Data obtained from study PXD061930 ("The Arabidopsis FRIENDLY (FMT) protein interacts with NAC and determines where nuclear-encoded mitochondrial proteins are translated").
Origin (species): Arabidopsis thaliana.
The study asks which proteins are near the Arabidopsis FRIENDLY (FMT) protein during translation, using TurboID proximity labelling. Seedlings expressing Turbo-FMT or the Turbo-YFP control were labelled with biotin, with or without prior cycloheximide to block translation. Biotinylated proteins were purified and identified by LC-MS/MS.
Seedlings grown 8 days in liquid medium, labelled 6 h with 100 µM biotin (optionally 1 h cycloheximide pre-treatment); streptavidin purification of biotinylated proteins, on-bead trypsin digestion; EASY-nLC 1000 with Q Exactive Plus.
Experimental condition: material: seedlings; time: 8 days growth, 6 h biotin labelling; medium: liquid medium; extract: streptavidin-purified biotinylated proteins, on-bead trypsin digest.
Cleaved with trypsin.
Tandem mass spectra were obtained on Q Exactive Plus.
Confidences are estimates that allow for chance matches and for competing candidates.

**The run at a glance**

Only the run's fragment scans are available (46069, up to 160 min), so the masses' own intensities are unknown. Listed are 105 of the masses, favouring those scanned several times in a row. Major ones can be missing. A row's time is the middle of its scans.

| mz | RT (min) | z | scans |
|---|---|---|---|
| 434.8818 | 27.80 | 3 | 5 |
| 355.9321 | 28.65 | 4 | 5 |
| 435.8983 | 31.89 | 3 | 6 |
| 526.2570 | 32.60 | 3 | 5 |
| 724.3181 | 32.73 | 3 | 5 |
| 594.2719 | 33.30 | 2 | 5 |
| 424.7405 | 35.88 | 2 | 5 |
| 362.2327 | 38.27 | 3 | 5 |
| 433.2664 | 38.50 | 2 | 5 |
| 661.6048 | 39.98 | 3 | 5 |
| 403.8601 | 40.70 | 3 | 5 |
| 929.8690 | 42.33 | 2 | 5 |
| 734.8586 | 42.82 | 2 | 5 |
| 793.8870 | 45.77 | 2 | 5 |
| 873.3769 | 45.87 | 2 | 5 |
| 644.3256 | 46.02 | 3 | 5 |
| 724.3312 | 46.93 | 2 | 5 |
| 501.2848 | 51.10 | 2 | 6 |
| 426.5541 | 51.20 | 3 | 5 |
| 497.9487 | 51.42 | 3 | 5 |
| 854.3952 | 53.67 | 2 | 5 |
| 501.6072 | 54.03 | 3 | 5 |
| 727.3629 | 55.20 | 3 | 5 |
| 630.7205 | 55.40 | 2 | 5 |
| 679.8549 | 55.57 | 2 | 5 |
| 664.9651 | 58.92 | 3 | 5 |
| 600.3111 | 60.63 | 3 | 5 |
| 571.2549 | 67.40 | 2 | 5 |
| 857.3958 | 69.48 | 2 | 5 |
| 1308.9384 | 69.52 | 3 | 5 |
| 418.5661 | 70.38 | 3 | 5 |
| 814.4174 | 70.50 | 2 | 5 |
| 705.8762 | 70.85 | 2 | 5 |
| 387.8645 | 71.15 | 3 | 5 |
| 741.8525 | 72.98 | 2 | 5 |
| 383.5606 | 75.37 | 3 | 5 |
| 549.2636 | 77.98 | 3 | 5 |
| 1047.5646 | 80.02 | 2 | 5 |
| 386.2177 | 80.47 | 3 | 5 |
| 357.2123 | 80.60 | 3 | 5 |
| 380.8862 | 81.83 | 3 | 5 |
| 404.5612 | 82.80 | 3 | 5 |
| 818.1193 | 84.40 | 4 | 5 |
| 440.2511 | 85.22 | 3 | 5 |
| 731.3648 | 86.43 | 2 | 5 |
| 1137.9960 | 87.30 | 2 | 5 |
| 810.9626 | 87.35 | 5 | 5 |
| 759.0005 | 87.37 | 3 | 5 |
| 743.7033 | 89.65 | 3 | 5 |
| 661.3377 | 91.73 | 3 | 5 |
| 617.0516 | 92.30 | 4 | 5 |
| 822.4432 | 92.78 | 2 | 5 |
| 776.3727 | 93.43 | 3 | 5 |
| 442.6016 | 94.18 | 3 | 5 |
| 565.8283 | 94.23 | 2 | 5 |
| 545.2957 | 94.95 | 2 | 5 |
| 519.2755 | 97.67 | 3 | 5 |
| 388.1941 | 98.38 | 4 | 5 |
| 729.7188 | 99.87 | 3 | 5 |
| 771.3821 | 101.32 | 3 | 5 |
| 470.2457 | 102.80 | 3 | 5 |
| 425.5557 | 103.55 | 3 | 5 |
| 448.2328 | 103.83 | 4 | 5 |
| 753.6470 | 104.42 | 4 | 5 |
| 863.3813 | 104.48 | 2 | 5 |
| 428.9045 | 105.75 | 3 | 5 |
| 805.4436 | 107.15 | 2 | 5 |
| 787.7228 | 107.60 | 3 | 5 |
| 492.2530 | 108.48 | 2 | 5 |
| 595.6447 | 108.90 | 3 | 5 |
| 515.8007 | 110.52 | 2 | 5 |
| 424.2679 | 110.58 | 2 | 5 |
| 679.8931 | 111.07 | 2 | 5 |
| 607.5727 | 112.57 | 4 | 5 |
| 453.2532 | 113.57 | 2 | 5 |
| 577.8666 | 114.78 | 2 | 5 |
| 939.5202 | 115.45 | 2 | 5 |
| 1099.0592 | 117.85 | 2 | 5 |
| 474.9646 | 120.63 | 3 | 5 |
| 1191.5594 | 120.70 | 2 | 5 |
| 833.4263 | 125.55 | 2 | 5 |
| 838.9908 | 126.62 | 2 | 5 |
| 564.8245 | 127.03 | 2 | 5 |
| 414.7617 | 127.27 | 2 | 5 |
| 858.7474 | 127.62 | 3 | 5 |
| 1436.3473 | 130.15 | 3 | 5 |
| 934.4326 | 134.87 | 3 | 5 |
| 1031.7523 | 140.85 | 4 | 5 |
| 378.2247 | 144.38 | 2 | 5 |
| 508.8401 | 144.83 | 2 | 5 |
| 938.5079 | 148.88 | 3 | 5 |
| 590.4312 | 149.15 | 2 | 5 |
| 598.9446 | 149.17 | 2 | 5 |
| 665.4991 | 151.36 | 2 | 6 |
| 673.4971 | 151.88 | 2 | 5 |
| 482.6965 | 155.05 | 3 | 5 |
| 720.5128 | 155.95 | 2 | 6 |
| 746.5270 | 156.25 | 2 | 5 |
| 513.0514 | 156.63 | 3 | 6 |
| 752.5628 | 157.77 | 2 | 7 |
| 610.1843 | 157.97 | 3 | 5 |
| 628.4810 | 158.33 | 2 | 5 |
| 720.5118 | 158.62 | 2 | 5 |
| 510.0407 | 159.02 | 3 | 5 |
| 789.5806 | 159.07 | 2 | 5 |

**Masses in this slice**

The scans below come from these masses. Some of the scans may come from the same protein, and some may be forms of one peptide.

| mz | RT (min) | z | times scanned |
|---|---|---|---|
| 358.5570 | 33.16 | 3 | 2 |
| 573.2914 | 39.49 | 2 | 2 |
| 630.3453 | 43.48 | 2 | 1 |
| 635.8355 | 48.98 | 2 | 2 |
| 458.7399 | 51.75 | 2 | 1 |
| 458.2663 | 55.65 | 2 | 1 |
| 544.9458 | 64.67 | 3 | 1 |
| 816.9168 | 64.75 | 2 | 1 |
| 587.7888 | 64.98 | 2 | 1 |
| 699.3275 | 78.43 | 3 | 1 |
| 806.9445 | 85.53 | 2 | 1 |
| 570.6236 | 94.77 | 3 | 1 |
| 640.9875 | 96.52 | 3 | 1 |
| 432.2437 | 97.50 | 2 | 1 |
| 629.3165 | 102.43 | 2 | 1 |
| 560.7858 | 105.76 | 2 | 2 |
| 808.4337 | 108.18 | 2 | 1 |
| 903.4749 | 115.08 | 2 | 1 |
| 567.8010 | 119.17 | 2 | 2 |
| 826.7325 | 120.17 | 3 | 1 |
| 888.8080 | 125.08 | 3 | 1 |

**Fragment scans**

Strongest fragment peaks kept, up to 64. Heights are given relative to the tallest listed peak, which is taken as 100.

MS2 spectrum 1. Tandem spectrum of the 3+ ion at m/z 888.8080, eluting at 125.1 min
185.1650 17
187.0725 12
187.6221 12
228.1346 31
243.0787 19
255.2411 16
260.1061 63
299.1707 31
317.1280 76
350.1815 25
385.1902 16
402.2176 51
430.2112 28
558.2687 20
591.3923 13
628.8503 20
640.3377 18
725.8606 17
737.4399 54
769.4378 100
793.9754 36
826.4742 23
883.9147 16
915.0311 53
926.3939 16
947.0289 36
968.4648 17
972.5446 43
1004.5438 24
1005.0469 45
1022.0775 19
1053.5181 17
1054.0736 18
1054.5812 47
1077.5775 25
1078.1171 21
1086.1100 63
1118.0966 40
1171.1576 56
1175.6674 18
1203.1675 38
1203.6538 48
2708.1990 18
Call: MQGIQVDNQLPLAPM[Oxidation]PVLFRPQR
P(correct): 90%
Assigned peaks:
mz,ion
243.0787,b2-NH3
260.1061,b2
299.1707,int. QGI
317.1280,b3
402.2176,a4
430.2112,b4
558.2687,b5
628.8503,y10^2
737.4399,y13-CH4SO^2
769.4378,y13^2
915.0311,y16-CH4SO^2
947.0289,y16^2
972.5446,y17-CH4SO^2
1004.5438,y17^2
1005.0469,y17^2 iso1
1022.0775,y18-CH4SO^2
1054.0736,y18^2
1086.1100,y19-CH4SO^2
1118.0966,y19^2
1171.1576,y21-CH4SO^2
1203.1675,y21^2

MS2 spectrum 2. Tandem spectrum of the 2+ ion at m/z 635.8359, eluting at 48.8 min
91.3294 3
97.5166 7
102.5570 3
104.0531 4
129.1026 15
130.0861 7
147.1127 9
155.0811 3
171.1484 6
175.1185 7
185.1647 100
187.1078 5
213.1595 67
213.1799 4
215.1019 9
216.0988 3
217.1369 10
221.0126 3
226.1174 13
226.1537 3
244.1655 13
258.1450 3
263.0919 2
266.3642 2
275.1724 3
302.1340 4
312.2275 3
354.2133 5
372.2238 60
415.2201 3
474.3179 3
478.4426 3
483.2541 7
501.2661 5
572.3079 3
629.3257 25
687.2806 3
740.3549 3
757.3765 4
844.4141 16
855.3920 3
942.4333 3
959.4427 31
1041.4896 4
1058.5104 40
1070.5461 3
Call: LVVDSQGAEPQK
P(correct): 99%
Assigned peaks:
mz,ion
129.1026,y1-H2O
130.0861,y1-NH3
147.1127,y1
185.1647,a2
187.1078,int. VD-CO
213.1595,b2
215.1019,int. VD
216.0988,int. SQ
226.1174,int. PQ
258.1450,y2-NH3
275.1724,y2
302.1340,int. VDS
312.2275,b3
354.2133,y3-H2O
372.2238,y3
483.2541,y4-H2O
501.2661,y4
572.3079,y5
629.3257,y6
740.3549,y7-NH3
757.3765,y7
844.4141,y8
959.4427,y9
1041.4896,y10-NH3
1058.5104,y10

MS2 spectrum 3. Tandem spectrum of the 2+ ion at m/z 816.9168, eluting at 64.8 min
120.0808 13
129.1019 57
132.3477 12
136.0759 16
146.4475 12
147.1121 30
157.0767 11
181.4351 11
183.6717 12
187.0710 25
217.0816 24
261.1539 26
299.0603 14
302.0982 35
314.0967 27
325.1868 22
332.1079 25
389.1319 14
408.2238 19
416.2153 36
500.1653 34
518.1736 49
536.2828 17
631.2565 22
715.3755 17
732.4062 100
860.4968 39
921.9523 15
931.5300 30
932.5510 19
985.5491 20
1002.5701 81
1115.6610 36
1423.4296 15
Call: ADDSEIAAKPVQFNK
P(correct): 99%
Assigned peaks:
mz,ion
120.0808,Imm-F
129.1019,y1-H2O
147.1121,y1
187.0710,b2
217.0816,int. SE
261.1539,y2
302.0982,b3
314.0967,int. DSE-H2O
325.1868,int. PVQ
332.1079,int. DSE
389.1319,b4
408.2238,y3
500.1653,b5-H2O
518.1736,b5
536.2828,y4
631.2565,b6
715.3755,y6-NH3
732.4062,y6
860.4968,y7
931.5300,y8
985.5491,y9-NH3
1002.5701,y9
1115.6610,y10

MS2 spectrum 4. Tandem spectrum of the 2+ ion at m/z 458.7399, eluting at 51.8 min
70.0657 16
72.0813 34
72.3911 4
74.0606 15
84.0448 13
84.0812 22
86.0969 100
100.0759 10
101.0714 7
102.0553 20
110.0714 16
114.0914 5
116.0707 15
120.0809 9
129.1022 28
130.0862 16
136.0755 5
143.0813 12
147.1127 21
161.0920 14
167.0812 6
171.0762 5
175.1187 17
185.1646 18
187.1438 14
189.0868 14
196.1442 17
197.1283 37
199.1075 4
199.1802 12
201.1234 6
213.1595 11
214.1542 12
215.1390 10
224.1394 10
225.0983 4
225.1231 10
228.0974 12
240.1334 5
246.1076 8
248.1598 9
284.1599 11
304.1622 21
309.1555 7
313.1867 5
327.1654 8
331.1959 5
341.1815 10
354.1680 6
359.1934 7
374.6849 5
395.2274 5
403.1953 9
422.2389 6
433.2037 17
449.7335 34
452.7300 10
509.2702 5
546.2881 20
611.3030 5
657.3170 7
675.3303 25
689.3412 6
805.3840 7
Call: QLELEER
P(correct): 98%
Assigned peaks:
mz,ion
84.0448,Imm-E-H2O
86.0969,Imm-L/I
101.0714,a1
102.0553,Imm-E
175.1187,y1
214.1542,a2
224.1394,b2-H2O
225.1231,b2-NH3
304.1622,y2
354.1680,b3-NH3
433.2037,y3
449.7335,prec-H2O^2
546.2881,y4
657.3170,y5-H2O
675.3303,y5

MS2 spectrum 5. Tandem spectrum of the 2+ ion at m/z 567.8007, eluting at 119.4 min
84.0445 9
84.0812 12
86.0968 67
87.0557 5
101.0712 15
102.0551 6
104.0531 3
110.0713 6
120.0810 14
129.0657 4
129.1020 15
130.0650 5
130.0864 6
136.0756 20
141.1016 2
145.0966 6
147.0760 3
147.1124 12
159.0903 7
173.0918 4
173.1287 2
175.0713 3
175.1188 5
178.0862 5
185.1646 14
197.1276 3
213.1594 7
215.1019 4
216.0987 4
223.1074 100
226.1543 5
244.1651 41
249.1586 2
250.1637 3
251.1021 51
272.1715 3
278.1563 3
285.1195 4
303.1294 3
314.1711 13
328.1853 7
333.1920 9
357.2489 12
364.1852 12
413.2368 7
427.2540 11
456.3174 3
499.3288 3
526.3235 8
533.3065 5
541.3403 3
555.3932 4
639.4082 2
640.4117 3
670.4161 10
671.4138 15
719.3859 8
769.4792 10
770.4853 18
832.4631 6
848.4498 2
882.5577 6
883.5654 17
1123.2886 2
Call: SSQLWSIWK
P(correct): 99%
Assigned peaks:
mz,ion
84.0445,Imm-Q-NH3
84.0812,Imm-K-NH3
86.0968,Imm-L/I
101.0712,Imm-Q
129.1020,y1-H2O
130.0864,y1-NH3
147.0760,a2
147.1124,y1
159.0903,Imm-W
175.0713,b2
285.1195,b3-H2O
303.1294,b3
333.1920,y2
533.3065,y4
719.3859,y5
832.4631,y6

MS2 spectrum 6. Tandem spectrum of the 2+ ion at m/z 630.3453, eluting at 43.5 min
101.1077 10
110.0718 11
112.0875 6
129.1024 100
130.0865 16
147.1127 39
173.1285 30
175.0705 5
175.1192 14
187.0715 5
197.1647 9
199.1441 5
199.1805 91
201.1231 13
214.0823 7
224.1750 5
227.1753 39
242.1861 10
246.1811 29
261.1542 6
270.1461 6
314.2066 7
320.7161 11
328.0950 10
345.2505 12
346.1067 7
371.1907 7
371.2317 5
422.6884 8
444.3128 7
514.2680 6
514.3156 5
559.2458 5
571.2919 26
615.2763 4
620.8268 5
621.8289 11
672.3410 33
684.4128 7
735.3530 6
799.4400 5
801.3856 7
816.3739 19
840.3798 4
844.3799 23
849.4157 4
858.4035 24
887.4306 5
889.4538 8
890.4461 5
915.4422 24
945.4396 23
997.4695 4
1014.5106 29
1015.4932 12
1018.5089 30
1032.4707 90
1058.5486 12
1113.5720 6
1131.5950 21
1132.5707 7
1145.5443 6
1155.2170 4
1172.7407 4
Call: KLEENSDVVVK
P(correct): 99%
Assigned peaks:
mz,ion
101.1077,a1
129.1024,y1-H2O
130.0865,y1-NH3
147.1127,y1
224.1750,b2-H2O
242.1861,b2
246.1811,y2
345.2505,y3
371.2317,b3
444.3128,y4
621.8289,prec-NH3^2
816.3739,b7
889.4538,y8
915.4422,b8
1014.5106,b9
1018.5089,y9
1113.5720,b10
1131.5950,y10
Probable second peptide in the scan: LLSSGETGPQNR, 2+, precursor 629.82. Ions: y1 175.1192, b2 227.1753, b3 314.2066, y5 571.2919, y6 672.3410, y7 801.3856, y8 858.4035, y9 945.4396, y10 1032.4707

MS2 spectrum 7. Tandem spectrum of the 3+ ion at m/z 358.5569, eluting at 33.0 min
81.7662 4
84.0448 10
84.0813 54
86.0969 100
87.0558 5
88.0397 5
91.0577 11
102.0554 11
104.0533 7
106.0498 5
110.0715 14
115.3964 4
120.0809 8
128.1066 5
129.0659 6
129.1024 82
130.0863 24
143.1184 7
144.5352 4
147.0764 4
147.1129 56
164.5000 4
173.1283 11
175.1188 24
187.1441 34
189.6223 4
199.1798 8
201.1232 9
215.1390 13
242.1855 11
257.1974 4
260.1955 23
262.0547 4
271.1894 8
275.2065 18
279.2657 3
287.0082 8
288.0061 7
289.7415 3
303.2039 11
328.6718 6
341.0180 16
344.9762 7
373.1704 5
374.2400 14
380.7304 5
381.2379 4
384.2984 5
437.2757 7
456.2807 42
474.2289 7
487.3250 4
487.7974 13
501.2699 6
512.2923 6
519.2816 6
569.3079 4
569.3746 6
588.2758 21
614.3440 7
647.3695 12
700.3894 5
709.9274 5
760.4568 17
Call: VTILKEDKK
P(correct): 99%
Assigned peaks:
mz,ion
84.0448,Imm-E-H2O
84.0813,Imm-K-NH3
86.0969,Imm-L/I
88.0397,Imm-D
102.0554,Imm-E
129.1024,y1-H2O
130.0863,y1-NH3
147.1129,y1
173.1283,a2
201.1232,b2
257.1974,y2-H2O
275.2065,y2
373.1704,int. KED
380.7304,y6^2
437.2757,y7^2
487.7974,y8^2
501.2699,y4-H2O
519.2816,y4
647.3695,y5
760.4568,y6
Probable second peptide in the scan: SRTENIAGVK, 3+, precursor 358.87. Ions: y3 303.2039, y4 374.2400, b4 474.2289, y5 487.3250, b5 588.2758

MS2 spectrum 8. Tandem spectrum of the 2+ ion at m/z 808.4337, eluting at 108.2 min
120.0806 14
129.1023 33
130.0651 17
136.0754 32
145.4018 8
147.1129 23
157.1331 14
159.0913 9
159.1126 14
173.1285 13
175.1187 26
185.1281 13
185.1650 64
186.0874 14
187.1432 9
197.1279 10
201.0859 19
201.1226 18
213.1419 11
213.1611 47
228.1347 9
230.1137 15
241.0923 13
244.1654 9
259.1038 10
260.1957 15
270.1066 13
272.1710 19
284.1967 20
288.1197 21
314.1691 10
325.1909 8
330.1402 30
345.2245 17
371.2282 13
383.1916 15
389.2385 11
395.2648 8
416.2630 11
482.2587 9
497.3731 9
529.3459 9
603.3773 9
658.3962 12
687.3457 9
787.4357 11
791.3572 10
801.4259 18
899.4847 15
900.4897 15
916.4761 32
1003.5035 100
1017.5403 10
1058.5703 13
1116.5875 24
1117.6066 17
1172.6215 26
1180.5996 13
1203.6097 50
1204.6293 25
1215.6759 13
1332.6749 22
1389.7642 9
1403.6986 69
Call: VIAESLSEEEIAGLR
P(correct): 99%
Assigned peaks:
mz,ion
157.1331,int. IA-CO
173.1285,int. SL-CO
175.1187,y1
185.1281,int. IA
185.1650,a2
201.0859,int. AE
201.1226,int. SL
213.1611,b2
270.1066,int. AES-H2O
284.1967,b3
288.1197,int. AES
314.1691,int. IAE
345.2245,y3
416.2630,y4
482.2587,b5-H2O
529.3459,y5
658.3962,y6
787.4357,y7
916.4761,y8
1003.5035,y9
1116.5875,y10
1203.6097,y11
1332.6749,y12
1403.6986,y13

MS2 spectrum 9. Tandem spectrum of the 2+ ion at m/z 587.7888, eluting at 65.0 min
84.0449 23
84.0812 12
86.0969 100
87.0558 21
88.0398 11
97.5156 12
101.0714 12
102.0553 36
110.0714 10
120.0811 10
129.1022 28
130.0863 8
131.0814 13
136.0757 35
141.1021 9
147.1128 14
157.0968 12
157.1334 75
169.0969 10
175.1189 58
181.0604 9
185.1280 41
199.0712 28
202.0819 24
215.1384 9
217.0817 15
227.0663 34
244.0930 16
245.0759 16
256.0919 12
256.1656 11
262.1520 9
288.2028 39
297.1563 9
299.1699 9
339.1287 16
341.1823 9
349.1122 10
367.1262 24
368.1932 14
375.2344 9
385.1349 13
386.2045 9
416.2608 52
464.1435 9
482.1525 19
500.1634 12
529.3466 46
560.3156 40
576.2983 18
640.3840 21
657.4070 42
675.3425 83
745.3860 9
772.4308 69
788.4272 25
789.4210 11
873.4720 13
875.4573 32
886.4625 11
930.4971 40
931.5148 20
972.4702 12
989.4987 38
Call: EDGTDQLQLR
P(correct): 99%
Assigned peaks:
mz,ion
84.0449,Imm-E-H2O
86.0969,Imm-L/I
88.0398,Imm-D
101.0714,Imm-Q
102.0553,a1
175.1189,y1
217.0817,a2
227.0663,b2-H2O
244.0930,int. DQ
245.0759,b2
288.2028,y2
385.1349,b4-H2O
416.2608,y3
500.1634,b5-H2O
529.3466,y4
640.3840,y5-NH3
657.4070,y5
772.4308,y6
873.4720,y7
930.4971,y8
Probable second peptide in the scan: ALNSIDGQISR, 2+, precursor 587.32. Ions: b2 185.1280, y2 262.1520, b3 299.1699, y3 375.2344, b4 386.2045, y5 560.3156, y6 675.3425, y7 788.4272, y8 875.4573, y9 989.4987

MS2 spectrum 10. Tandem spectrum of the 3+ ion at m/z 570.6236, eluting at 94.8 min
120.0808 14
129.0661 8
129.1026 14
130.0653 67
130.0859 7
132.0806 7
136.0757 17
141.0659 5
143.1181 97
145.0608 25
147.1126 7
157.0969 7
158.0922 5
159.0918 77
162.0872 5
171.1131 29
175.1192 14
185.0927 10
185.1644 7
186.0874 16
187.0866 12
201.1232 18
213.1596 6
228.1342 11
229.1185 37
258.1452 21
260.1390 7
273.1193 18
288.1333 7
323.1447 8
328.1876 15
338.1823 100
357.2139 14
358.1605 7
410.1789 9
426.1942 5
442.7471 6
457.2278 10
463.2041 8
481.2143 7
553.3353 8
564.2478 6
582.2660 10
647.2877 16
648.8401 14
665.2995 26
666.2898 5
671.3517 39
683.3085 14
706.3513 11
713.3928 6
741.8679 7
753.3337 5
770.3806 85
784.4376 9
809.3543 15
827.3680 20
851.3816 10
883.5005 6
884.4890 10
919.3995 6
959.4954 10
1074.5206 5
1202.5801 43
Call: AVGADSLLRPYNDYR
P(correct): 99%
Assigned peaks:
mz,ion
136.0757,Imm-Y
143.1181,a2
158.0922,y1-NH3
171.1131,b2
175.1192,y1
228.1342,b3
338.1823,y2
648.8401,y10^2
706.3513,y11^2
741.8679,y12^2
770.3806,y13^2
809.3543,y6-H2O
827.3680,y6
883.5005,b9

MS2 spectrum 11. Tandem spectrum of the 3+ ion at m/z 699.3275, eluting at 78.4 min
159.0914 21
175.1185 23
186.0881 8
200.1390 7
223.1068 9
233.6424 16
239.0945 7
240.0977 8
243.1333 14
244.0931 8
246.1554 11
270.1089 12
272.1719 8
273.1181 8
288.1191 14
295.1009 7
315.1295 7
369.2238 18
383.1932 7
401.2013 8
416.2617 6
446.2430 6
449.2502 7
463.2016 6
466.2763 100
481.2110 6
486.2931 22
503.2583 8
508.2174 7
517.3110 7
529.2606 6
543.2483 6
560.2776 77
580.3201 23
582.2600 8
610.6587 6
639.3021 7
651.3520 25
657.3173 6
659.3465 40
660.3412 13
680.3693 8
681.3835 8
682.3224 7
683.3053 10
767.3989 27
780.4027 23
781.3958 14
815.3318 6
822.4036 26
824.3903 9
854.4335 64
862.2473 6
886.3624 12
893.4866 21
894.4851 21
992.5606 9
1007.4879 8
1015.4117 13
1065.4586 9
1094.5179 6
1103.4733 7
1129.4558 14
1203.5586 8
Call: M[Oxidation]LHQSSDAENISSYTLQR
P(correct): 98%
Assigned peaks:
mz,ion
175.1185,y1
416.2617,y3
517.3110,y4
680.3693,y5
767.3989,y6
815.3318,b7
854.4335,y7
886.3624,b8
1015.4117,b9
1065.4586,b10-CH4SO
1129.4558,b10
Probable second peptide in the scan: ESAIQQGGASSSVLEANPPPR, 3+, precursor 699.02. Ions: y2 272.1719, b3 288.1191, y3 369.2238, b4 401.2013, y4 466.2763, b5 529.2606, y5 580.3201, y6 651.3520, b6 657.3173, y7 780.4027, y8 893.4866

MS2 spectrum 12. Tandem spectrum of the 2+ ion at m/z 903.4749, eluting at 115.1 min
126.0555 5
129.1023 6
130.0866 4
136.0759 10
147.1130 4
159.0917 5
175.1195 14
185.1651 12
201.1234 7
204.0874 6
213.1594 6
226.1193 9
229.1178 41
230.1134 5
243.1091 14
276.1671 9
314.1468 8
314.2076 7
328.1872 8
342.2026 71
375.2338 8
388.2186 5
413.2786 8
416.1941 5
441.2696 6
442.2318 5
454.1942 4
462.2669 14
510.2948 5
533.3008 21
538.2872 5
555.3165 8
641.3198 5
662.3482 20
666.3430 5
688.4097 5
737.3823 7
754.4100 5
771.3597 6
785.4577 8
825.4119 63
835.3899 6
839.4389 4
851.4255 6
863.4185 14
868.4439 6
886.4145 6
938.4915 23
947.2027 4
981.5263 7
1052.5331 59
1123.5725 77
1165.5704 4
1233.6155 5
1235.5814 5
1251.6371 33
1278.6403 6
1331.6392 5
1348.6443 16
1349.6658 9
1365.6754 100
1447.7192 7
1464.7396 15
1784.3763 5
Call: IDLVNQANIYEASVTR
P(correct): 99%
Assigned peaks:
mz,ion
136.0759,Imm-Y
175.1195,y1
185.1651,int. LV-CO
201.1234,a2
213.1594,int. LV
229.1178,b2
243.1091,int. NQ
276.1671,y2
314.1468,int. NQA
314.2076,a3
328.1872,int. DLV
342.2026,b3
375.2338,y3
413.2786,a4
441.2696,b4
442.2318,int. DLVN
462.2669,y4
533.3008,y5
538.2872,b5-NH3
555.3165,b5
662.3482,y6
666.3430,b6-NH3
737.3823,b7-NH3
754.4100,b7
825.4119,y7
851.4255,b8-NH3
868.4439,b8
938.4915,y8
981.5263,b9
1052.5331,y9
1123.5725,y10
1233.6155,y11-H2O
1251.6371,y11
1348.6443,y12-NH3
1365.6754,y12
1447.7192,y13-NH3
1464.7396,y13

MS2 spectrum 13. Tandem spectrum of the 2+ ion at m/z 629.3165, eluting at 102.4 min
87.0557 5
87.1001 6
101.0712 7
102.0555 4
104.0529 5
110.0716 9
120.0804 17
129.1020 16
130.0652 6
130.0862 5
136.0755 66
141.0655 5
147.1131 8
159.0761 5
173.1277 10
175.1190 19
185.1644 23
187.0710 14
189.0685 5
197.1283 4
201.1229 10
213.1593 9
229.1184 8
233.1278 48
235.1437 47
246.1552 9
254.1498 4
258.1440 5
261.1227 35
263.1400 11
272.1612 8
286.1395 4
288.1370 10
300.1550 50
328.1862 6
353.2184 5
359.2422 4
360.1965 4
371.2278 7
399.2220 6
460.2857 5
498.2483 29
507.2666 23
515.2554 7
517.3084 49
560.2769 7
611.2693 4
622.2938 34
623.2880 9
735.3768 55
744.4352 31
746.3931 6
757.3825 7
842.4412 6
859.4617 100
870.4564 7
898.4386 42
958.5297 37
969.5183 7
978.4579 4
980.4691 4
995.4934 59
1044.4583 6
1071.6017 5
Call: VYPYIDFQGR
P(correct): 99%
Assigned peaks:
mz,ion
101.0712,Imm-Q
120.0804,Imm-F
136.0755,Imm-Y
175.1190,y1
235.1437,a2
263.1400,b2
498.2483,y8^2
507.2666,y4
622.2938,y5
735.3768,y6
898.4386,b7
978.4579,y8-NH3
995.4934,y8

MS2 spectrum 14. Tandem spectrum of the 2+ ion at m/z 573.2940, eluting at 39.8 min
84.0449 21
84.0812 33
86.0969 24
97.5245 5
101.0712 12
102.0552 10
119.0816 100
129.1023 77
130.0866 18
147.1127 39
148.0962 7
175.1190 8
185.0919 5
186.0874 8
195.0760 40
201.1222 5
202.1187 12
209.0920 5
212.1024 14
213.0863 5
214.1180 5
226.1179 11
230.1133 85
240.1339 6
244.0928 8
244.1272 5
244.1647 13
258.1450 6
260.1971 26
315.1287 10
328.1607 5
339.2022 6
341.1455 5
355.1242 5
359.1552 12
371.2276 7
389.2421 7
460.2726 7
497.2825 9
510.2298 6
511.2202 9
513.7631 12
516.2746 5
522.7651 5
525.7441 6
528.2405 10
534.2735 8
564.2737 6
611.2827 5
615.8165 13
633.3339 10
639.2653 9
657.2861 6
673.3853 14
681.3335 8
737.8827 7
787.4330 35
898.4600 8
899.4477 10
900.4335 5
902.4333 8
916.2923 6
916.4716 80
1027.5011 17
Call: TQENVNAEIK
P(correct): 99%
Assigned peaks:
mz,ion
84.0449,Imm-E-H2O
84.0812,Imm-K-NH3
86.0969,Imm-L/I
101.0712,Imm-Q
102.0552,Imm-E
129.1023,y1-H2O
130.0866,y1-NH3
147.1127,y1
186.0874,int. NA
202.1187,a2
212.1024,b2-H2O
213.0863,b2-NH3
214.1180,int. NV
230.1133,b2
244.0928,int. EN
260.1971,y2
315.1287,int. NAE
328.1607,int. NVN
341.1455,b3-H2O
359.1552,b3
371.2276,y3-H2O
389.2421,y3
460.2726,y4
513.7631,y9-H2O^2
522.7651,y9^2
673.3853,y6
787.4330,y7
898.4600,y8-H2O
899.4477,y8-NH3
916.4716,y8
1027.5011,y9-NH3

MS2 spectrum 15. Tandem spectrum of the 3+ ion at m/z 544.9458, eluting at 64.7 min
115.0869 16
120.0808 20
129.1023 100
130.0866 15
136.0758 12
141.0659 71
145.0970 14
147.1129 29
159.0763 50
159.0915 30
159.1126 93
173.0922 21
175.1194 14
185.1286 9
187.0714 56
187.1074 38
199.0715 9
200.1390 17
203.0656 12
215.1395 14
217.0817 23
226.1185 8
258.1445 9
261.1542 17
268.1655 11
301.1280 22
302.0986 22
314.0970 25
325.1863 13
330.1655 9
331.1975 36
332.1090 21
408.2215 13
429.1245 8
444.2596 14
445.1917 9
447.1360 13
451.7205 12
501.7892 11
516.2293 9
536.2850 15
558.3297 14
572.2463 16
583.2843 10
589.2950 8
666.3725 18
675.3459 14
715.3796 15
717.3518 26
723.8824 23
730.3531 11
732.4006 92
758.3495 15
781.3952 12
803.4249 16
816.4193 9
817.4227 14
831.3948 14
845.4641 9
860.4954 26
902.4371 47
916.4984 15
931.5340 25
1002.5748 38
The same neutral mass as scan 3, in a different charge state and at about the same time. The peaks in common include scan 3's y1, y2, y3, y4, y6, y7, y8 and y9.
Call: ADDSEIAAKPVQFNK
P(correct): 99%
Assigned peaks:
mz,ion
120.0808,Imm-F
129.1023,y1-H2O
130.0866,y1-NH3
147.1129,y1
159.0763,a2
187.0714,b2
261.1542,y2
302.0986,b3
314.0970,int. DSE-H2O
325.1863,int. PVQ
330.1655,int. SEI
332.1090,int. DSE
408.2215,y3
445.1917,int. DSEI
447.1360,int. DDSE
501.7892,y9^2
536.2850,y4
558.3297,y10^2
666.3725,y12^2
715.3796,y6-NH3
723.8824,y13^2
732.4006,y6
781.3952,y14^2
860.4954,y7
931.5340,y8
1002.5748,y9

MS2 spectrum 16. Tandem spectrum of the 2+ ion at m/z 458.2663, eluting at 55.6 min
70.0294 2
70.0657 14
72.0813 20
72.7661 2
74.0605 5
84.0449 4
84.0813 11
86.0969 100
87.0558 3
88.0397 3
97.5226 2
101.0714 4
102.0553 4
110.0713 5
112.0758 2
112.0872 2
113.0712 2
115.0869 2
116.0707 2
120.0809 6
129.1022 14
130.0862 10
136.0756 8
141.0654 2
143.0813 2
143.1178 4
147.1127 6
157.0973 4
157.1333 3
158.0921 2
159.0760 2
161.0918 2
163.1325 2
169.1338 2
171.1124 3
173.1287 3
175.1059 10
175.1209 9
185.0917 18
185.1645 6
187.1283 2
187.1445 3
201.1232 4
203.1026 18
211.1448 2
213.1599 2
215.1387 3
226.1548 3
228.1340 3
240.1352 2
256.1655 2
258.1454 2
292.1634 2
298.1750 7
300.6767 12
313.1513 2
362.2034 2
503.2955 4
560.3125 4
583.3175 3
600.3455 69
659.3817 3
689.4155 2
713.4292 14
Call: TTIPNTLR
P(correct): 99%
Assigned peaks:
mz,ion
70.0657,Imm-P
74.0605,a1
86.0969,Imm-L/I
87.0558,Imm-N
112.0872,Imm-R-NH3
158.0921,y1-NH3
175.1059,a2
175.1209,y1
185.0917,b2-H2O
187.1445,int. TI-CO
203.1026,b2
211.1448,int. IP
215.1387,int. TI
292.1634,y5-NH3^2
298.1750,b3-H2O
300.6767,y5^2
313.1513,int. PNT
503.2955,y4
583.3175,y5-NH3
600.3455,y5
713.4292,y6

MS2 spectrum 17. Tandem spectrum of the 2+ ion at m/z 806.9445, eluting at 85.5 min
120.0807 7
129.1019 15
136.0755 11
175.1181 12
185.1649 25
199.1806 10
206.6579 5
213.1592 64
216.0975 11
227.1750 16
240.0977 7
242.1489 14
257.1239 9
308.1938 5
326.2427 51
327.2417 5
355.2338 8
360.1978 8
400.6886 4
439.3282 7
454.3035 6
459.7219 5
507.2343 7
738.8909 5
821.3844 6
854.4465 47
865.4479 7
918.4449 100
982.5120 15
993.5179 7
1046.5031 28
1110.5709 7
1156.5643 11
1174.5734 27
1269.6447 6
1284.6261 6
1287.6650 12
Call: VILLQQPSNIM[Oxidation]GQR
P(correct): 99%
Assigned peaks:
mz,ion
175.1181,y1
185.1649,a2
199.1806,int. IL-CO
213.1592,b2
227.1750,int. IL
242.1489,int. LQ
257.1239,int. QQ
326.2427,b3
355.2338,int. LLQ
360.1978,y3
439.3282,b4
459.7219,y8^2
507.2343,y4
821.3844,y7
854.4465,y8-CH4SO
918.4449,y8
1046.5031,y9
1156.5643,y10-H2O
1174.5734,y10
1269.6447,y11-H2O

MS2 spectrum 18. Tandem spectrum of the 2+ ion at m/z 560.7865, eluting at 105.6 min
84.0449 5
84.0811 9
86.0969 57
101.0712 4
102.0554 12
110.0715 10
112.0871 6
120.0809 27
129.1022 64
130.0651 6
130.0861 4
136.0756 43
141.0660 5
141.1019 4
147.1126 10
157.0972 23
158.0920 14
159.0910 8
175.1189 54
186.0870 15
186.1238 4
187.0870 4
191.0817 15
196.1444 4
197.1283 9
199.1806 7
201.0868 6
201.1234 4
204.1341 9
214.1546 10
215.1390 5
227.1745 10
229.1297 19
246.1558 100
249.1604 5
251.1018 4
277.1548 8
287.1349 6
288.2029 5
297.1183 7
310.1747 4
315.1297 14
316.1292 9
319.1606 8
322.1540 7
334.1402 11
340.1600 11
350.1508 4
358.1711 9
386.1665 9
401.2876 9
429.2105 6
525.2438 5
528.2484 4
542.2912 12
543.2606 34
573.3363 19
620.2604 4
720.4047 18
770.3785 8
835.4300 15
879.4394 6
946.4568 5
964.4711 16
Call: GVEDFGDIIR
P(correct): 99%
Assigned peaks:
mz,ion
84.0449,Imm-E-H2O
86.0969,Imm-L/I
102.0554,Imm-E
112.0871,Imm-R-NH3
120.0809,Imm-F
129.1022,a2
157.0972,b2
158.0920,y1-NH3
175.1189,y1
288.2029,y2
401.2876,y3
573.3363,y5
720.4047,y6
835.4300,y7
946.4568,b9
964.4711,y8

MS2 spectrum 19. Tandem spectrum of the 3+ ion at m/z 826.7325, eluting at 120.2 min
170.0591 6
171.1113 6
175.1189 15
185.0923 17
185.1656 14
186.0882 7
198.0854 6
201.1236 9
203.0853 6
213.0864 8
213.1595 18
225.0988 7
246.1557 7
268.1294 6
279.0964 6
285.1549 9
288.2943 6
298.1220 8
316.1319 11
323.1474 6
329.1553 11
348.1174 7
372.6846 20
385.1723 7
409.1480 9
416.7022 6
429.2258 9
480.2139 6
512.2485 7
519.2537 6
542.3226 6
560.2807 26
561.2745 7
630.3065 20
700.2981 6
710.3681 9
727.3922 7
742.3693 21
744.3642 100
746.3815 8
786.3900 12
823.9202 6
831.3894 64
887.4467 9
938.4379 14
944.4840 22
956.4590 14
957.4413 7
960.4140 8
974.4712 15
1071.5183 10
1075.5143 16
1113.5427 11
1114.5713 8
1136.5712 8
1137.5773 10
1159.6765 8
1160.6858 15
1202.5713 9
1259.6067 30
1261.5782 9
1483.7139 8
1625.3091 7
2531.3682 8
Call: VLESIEDTSPM[Oxidation]PSMLSPQESAGR isolated at M+1
P(correct): 90%
Assigned peaks:
mz,ion
175.1189,y1
185.0923,int. SP
185.1656,a2
201.1236,int. SI
213.1595,b2
298.1220,int. PSM-H2O
316.1319,int. PSM
372.6846,y7^2
519.2537,y5
542.3226,b5
630.3065,y12^2
744.3642,y7
786.3900,b7
831.3894,y8
887.4467,b8
944.4840,y9
956.4590,b9-H2O
974.4712,b9
1071.5183,b10
1075.5143,y10
1259.6067,y12

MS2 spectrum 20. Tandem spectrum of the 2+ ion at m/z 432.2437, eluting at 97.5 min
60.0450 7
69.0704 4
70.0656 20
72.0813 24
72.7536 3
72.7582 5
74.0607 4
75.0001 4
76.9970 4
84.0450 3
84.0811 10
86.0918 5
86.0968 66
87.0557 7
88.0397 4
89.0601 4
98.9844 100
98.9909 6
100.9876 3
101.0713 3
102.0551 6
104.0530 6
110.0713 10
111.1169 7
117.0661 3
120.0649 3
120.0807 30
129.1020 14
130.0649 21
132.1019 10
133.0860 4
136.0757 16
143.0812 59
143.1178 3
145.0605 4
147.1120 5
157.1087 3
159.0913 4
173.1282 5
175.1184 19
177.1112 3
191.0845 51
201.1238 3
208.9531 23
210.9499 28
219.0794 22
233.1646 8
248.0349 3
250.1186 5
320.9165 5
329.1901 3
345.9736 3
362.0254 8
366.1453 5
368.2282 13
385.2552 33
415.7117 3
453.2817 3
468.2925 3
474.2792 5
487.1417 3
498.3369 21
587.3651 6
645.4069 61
Call: SMFLPIR
P(correct): 95%
Assigned peaks:
mz,ion
60.0450,a1
70.0656,Imm-P
86.0968,Imm-L/I
104.0530,Imm-M
120.0807,Imm-F
157.1087,y1-H2O
175.1184,y1
191.0845,a2
219.0794,b2
366.1453,b3
368.2282,y3-NH3
385.2552,y3
498.3369,y4
645.4069,y5

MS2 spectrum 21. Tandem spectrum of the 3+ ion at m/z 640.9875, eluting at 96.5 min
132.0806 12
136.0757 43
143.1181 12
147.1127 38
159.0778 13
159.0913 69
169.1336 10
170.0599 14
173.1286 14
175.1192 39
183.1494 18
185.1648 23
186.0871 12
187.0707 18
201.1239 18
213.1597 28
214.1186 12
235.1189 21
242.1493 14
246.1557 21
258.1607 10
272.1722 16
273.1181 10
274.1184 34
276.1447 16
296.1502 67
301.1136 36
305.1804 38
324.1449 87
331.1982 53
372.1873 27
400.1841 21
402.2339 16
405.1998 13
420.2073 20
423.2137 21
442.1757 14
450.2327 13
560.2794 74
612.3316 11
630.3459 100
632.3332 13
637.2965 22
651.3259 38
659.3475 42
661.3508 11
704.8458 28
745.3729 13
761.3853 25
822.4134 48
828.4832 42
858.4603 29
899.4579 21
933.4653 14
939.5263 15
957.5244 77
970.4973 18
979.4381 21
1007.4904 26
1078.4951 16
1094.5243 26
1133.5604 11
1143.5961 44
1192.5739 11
Call: ADNVLGAFYAHTSTAAPSK
P(correct): 99%
Assigned peaks:
mz,ion
136.0757,Imm-Y
147.1127,y1
159.0778,a2
187.0707,b2
242.1493,int. LGA
273.1181,a3
301.1136,b3
331.1982,y3
372.1873,a4
400.1841,b4
402.2339,y4
450.2327,y9^2
661.3508,y7
704.8458,y14^2
745.3729,y8-NH3
761.3853,y15^2
899.4579,y9
970.4973,y10
1133.5604,y11

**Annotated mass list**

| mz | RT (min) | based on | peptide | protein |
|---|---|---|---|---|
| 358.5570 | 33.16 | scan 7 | VTILKEDKK | Calcium-dependent lipid-binding family protein (A0A1P8AMQ1) |
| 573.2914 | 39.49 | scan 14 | TQENVNAEIK | Calcium-dependent lipid-binding family protein (A0A1P8AMQ1) |
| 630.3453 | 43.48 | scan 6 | KLEENSDVVVK | Calcium-dependent lipid-binding family protein (A0A1P8AMQ1) |
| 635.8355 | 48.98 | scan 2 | LVVDSQGAEPQK | Calcium-dependent lipid-binding family protein (A0A1P8AMQ1) |
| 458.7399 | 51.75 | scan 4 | QLELEER | Calcium-dependent lipid-binding family protein (A0A1P8AMQ1) |
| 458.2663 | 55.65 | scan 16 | TTIPNTLR | Calcium-dependent lipid-binding family protein (A0A1P8AMQ1) |
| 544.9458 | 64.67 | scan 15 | ADDSEIAAKPVQFNK | Calcium-dependent lipid-binding family protein (A0A1P8AMQ1) |
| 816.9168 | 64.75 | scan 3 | ADDSEIAAKPVQFNK | Calcium-dependent lipid-binding family protein (A0A1P8AMQ1) |
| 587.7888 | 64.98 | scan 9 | EDGTDQLQLR | Calcium-dependent lipid-binding family protein (A0A1P8AMQ1) |
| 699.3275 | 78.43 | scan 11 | M[Oxidation]LHQSSDAENISSYTLQR | Calcium-dependent lipid-binding family protein (A0A1P8AMQ1) |
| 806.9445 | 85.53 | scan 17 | VILLQQPSNIM[Oxidation]GQR | Calcium-dependent lipid-binding family protein (A0A1P8AMQ1) |
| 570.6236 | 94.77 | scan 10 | AVGADSLLRPYNDYR | Calcium-dependent lipid-binding family protein (A0A1P8AMQ1) |
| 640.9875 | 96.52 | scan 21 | ADNVLGAFYAHTSTAAPSK | Calcium-dependent lipid-binding family protein (A0A1P8AMQ1) |
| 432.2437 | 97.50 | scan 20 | SMFLPIR | Calcium-dependent lipid-binding family protein (A0A1P8AMQ1) |
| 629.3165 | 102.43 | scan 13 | VYPYIDFQGR | Calcium-dependent lipid-binding family protein (A0A1P8AMQ1) |
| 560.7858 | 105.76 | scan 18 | GVEDFGDIIR | Calcium-dependent lipid-binding family protein (A0A1P8AMQ1) |
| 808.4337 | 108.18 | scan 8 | VIAESLSEEEIAGLR | CPK5 (or a close relative) |
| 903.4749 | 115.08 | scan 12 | IDLVNQANIYEASVTR | Calcium-dependent lipid-binding family protein (A0A1P8AMQ1) |
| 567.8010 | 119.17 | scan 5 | SSQLWSIWK | Calcium-dependent lipid-binding family protein (A0A1P8AMQ1) |
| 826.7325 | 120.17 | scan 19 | VLESIEDTSPM[Oxidation]PSMLSPQESAGR isolated at M+1 | Calcium-dependent lipid-binding family protein (A0A1P8AMQ1) |
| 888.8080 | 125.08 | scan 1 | MQGIQVDNQLPLAPM[Oxidation]PVLFRPQR | Calcium-dependent lipid-binding family protein (A0A1P8AMQ1) |

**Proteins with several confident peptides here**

- Scans 1, 2, 3, 4, 5, 6, 7, 9, 10, 11, 12, 13, 14, 15, 16, 17, 18, 19, 20 and 21: 19 peptides of Calcium-dependent lipid-binding family protein (At1g48090, A0A1P8AMQ1). These scans cover residues 2214-2232, 2345-2359, 2406-2421, 2427-2435, 2468-2477, 2595-2601, 2646-2656, 2716-2727, 2810-2827, 2849-2856, 3249-3271, 3421-3430, 3461-3467, 3537-3545, 3641-3663, 3688-3697, 3863-3872, 3960-3974 and 4027-4040 of its 4173 residues.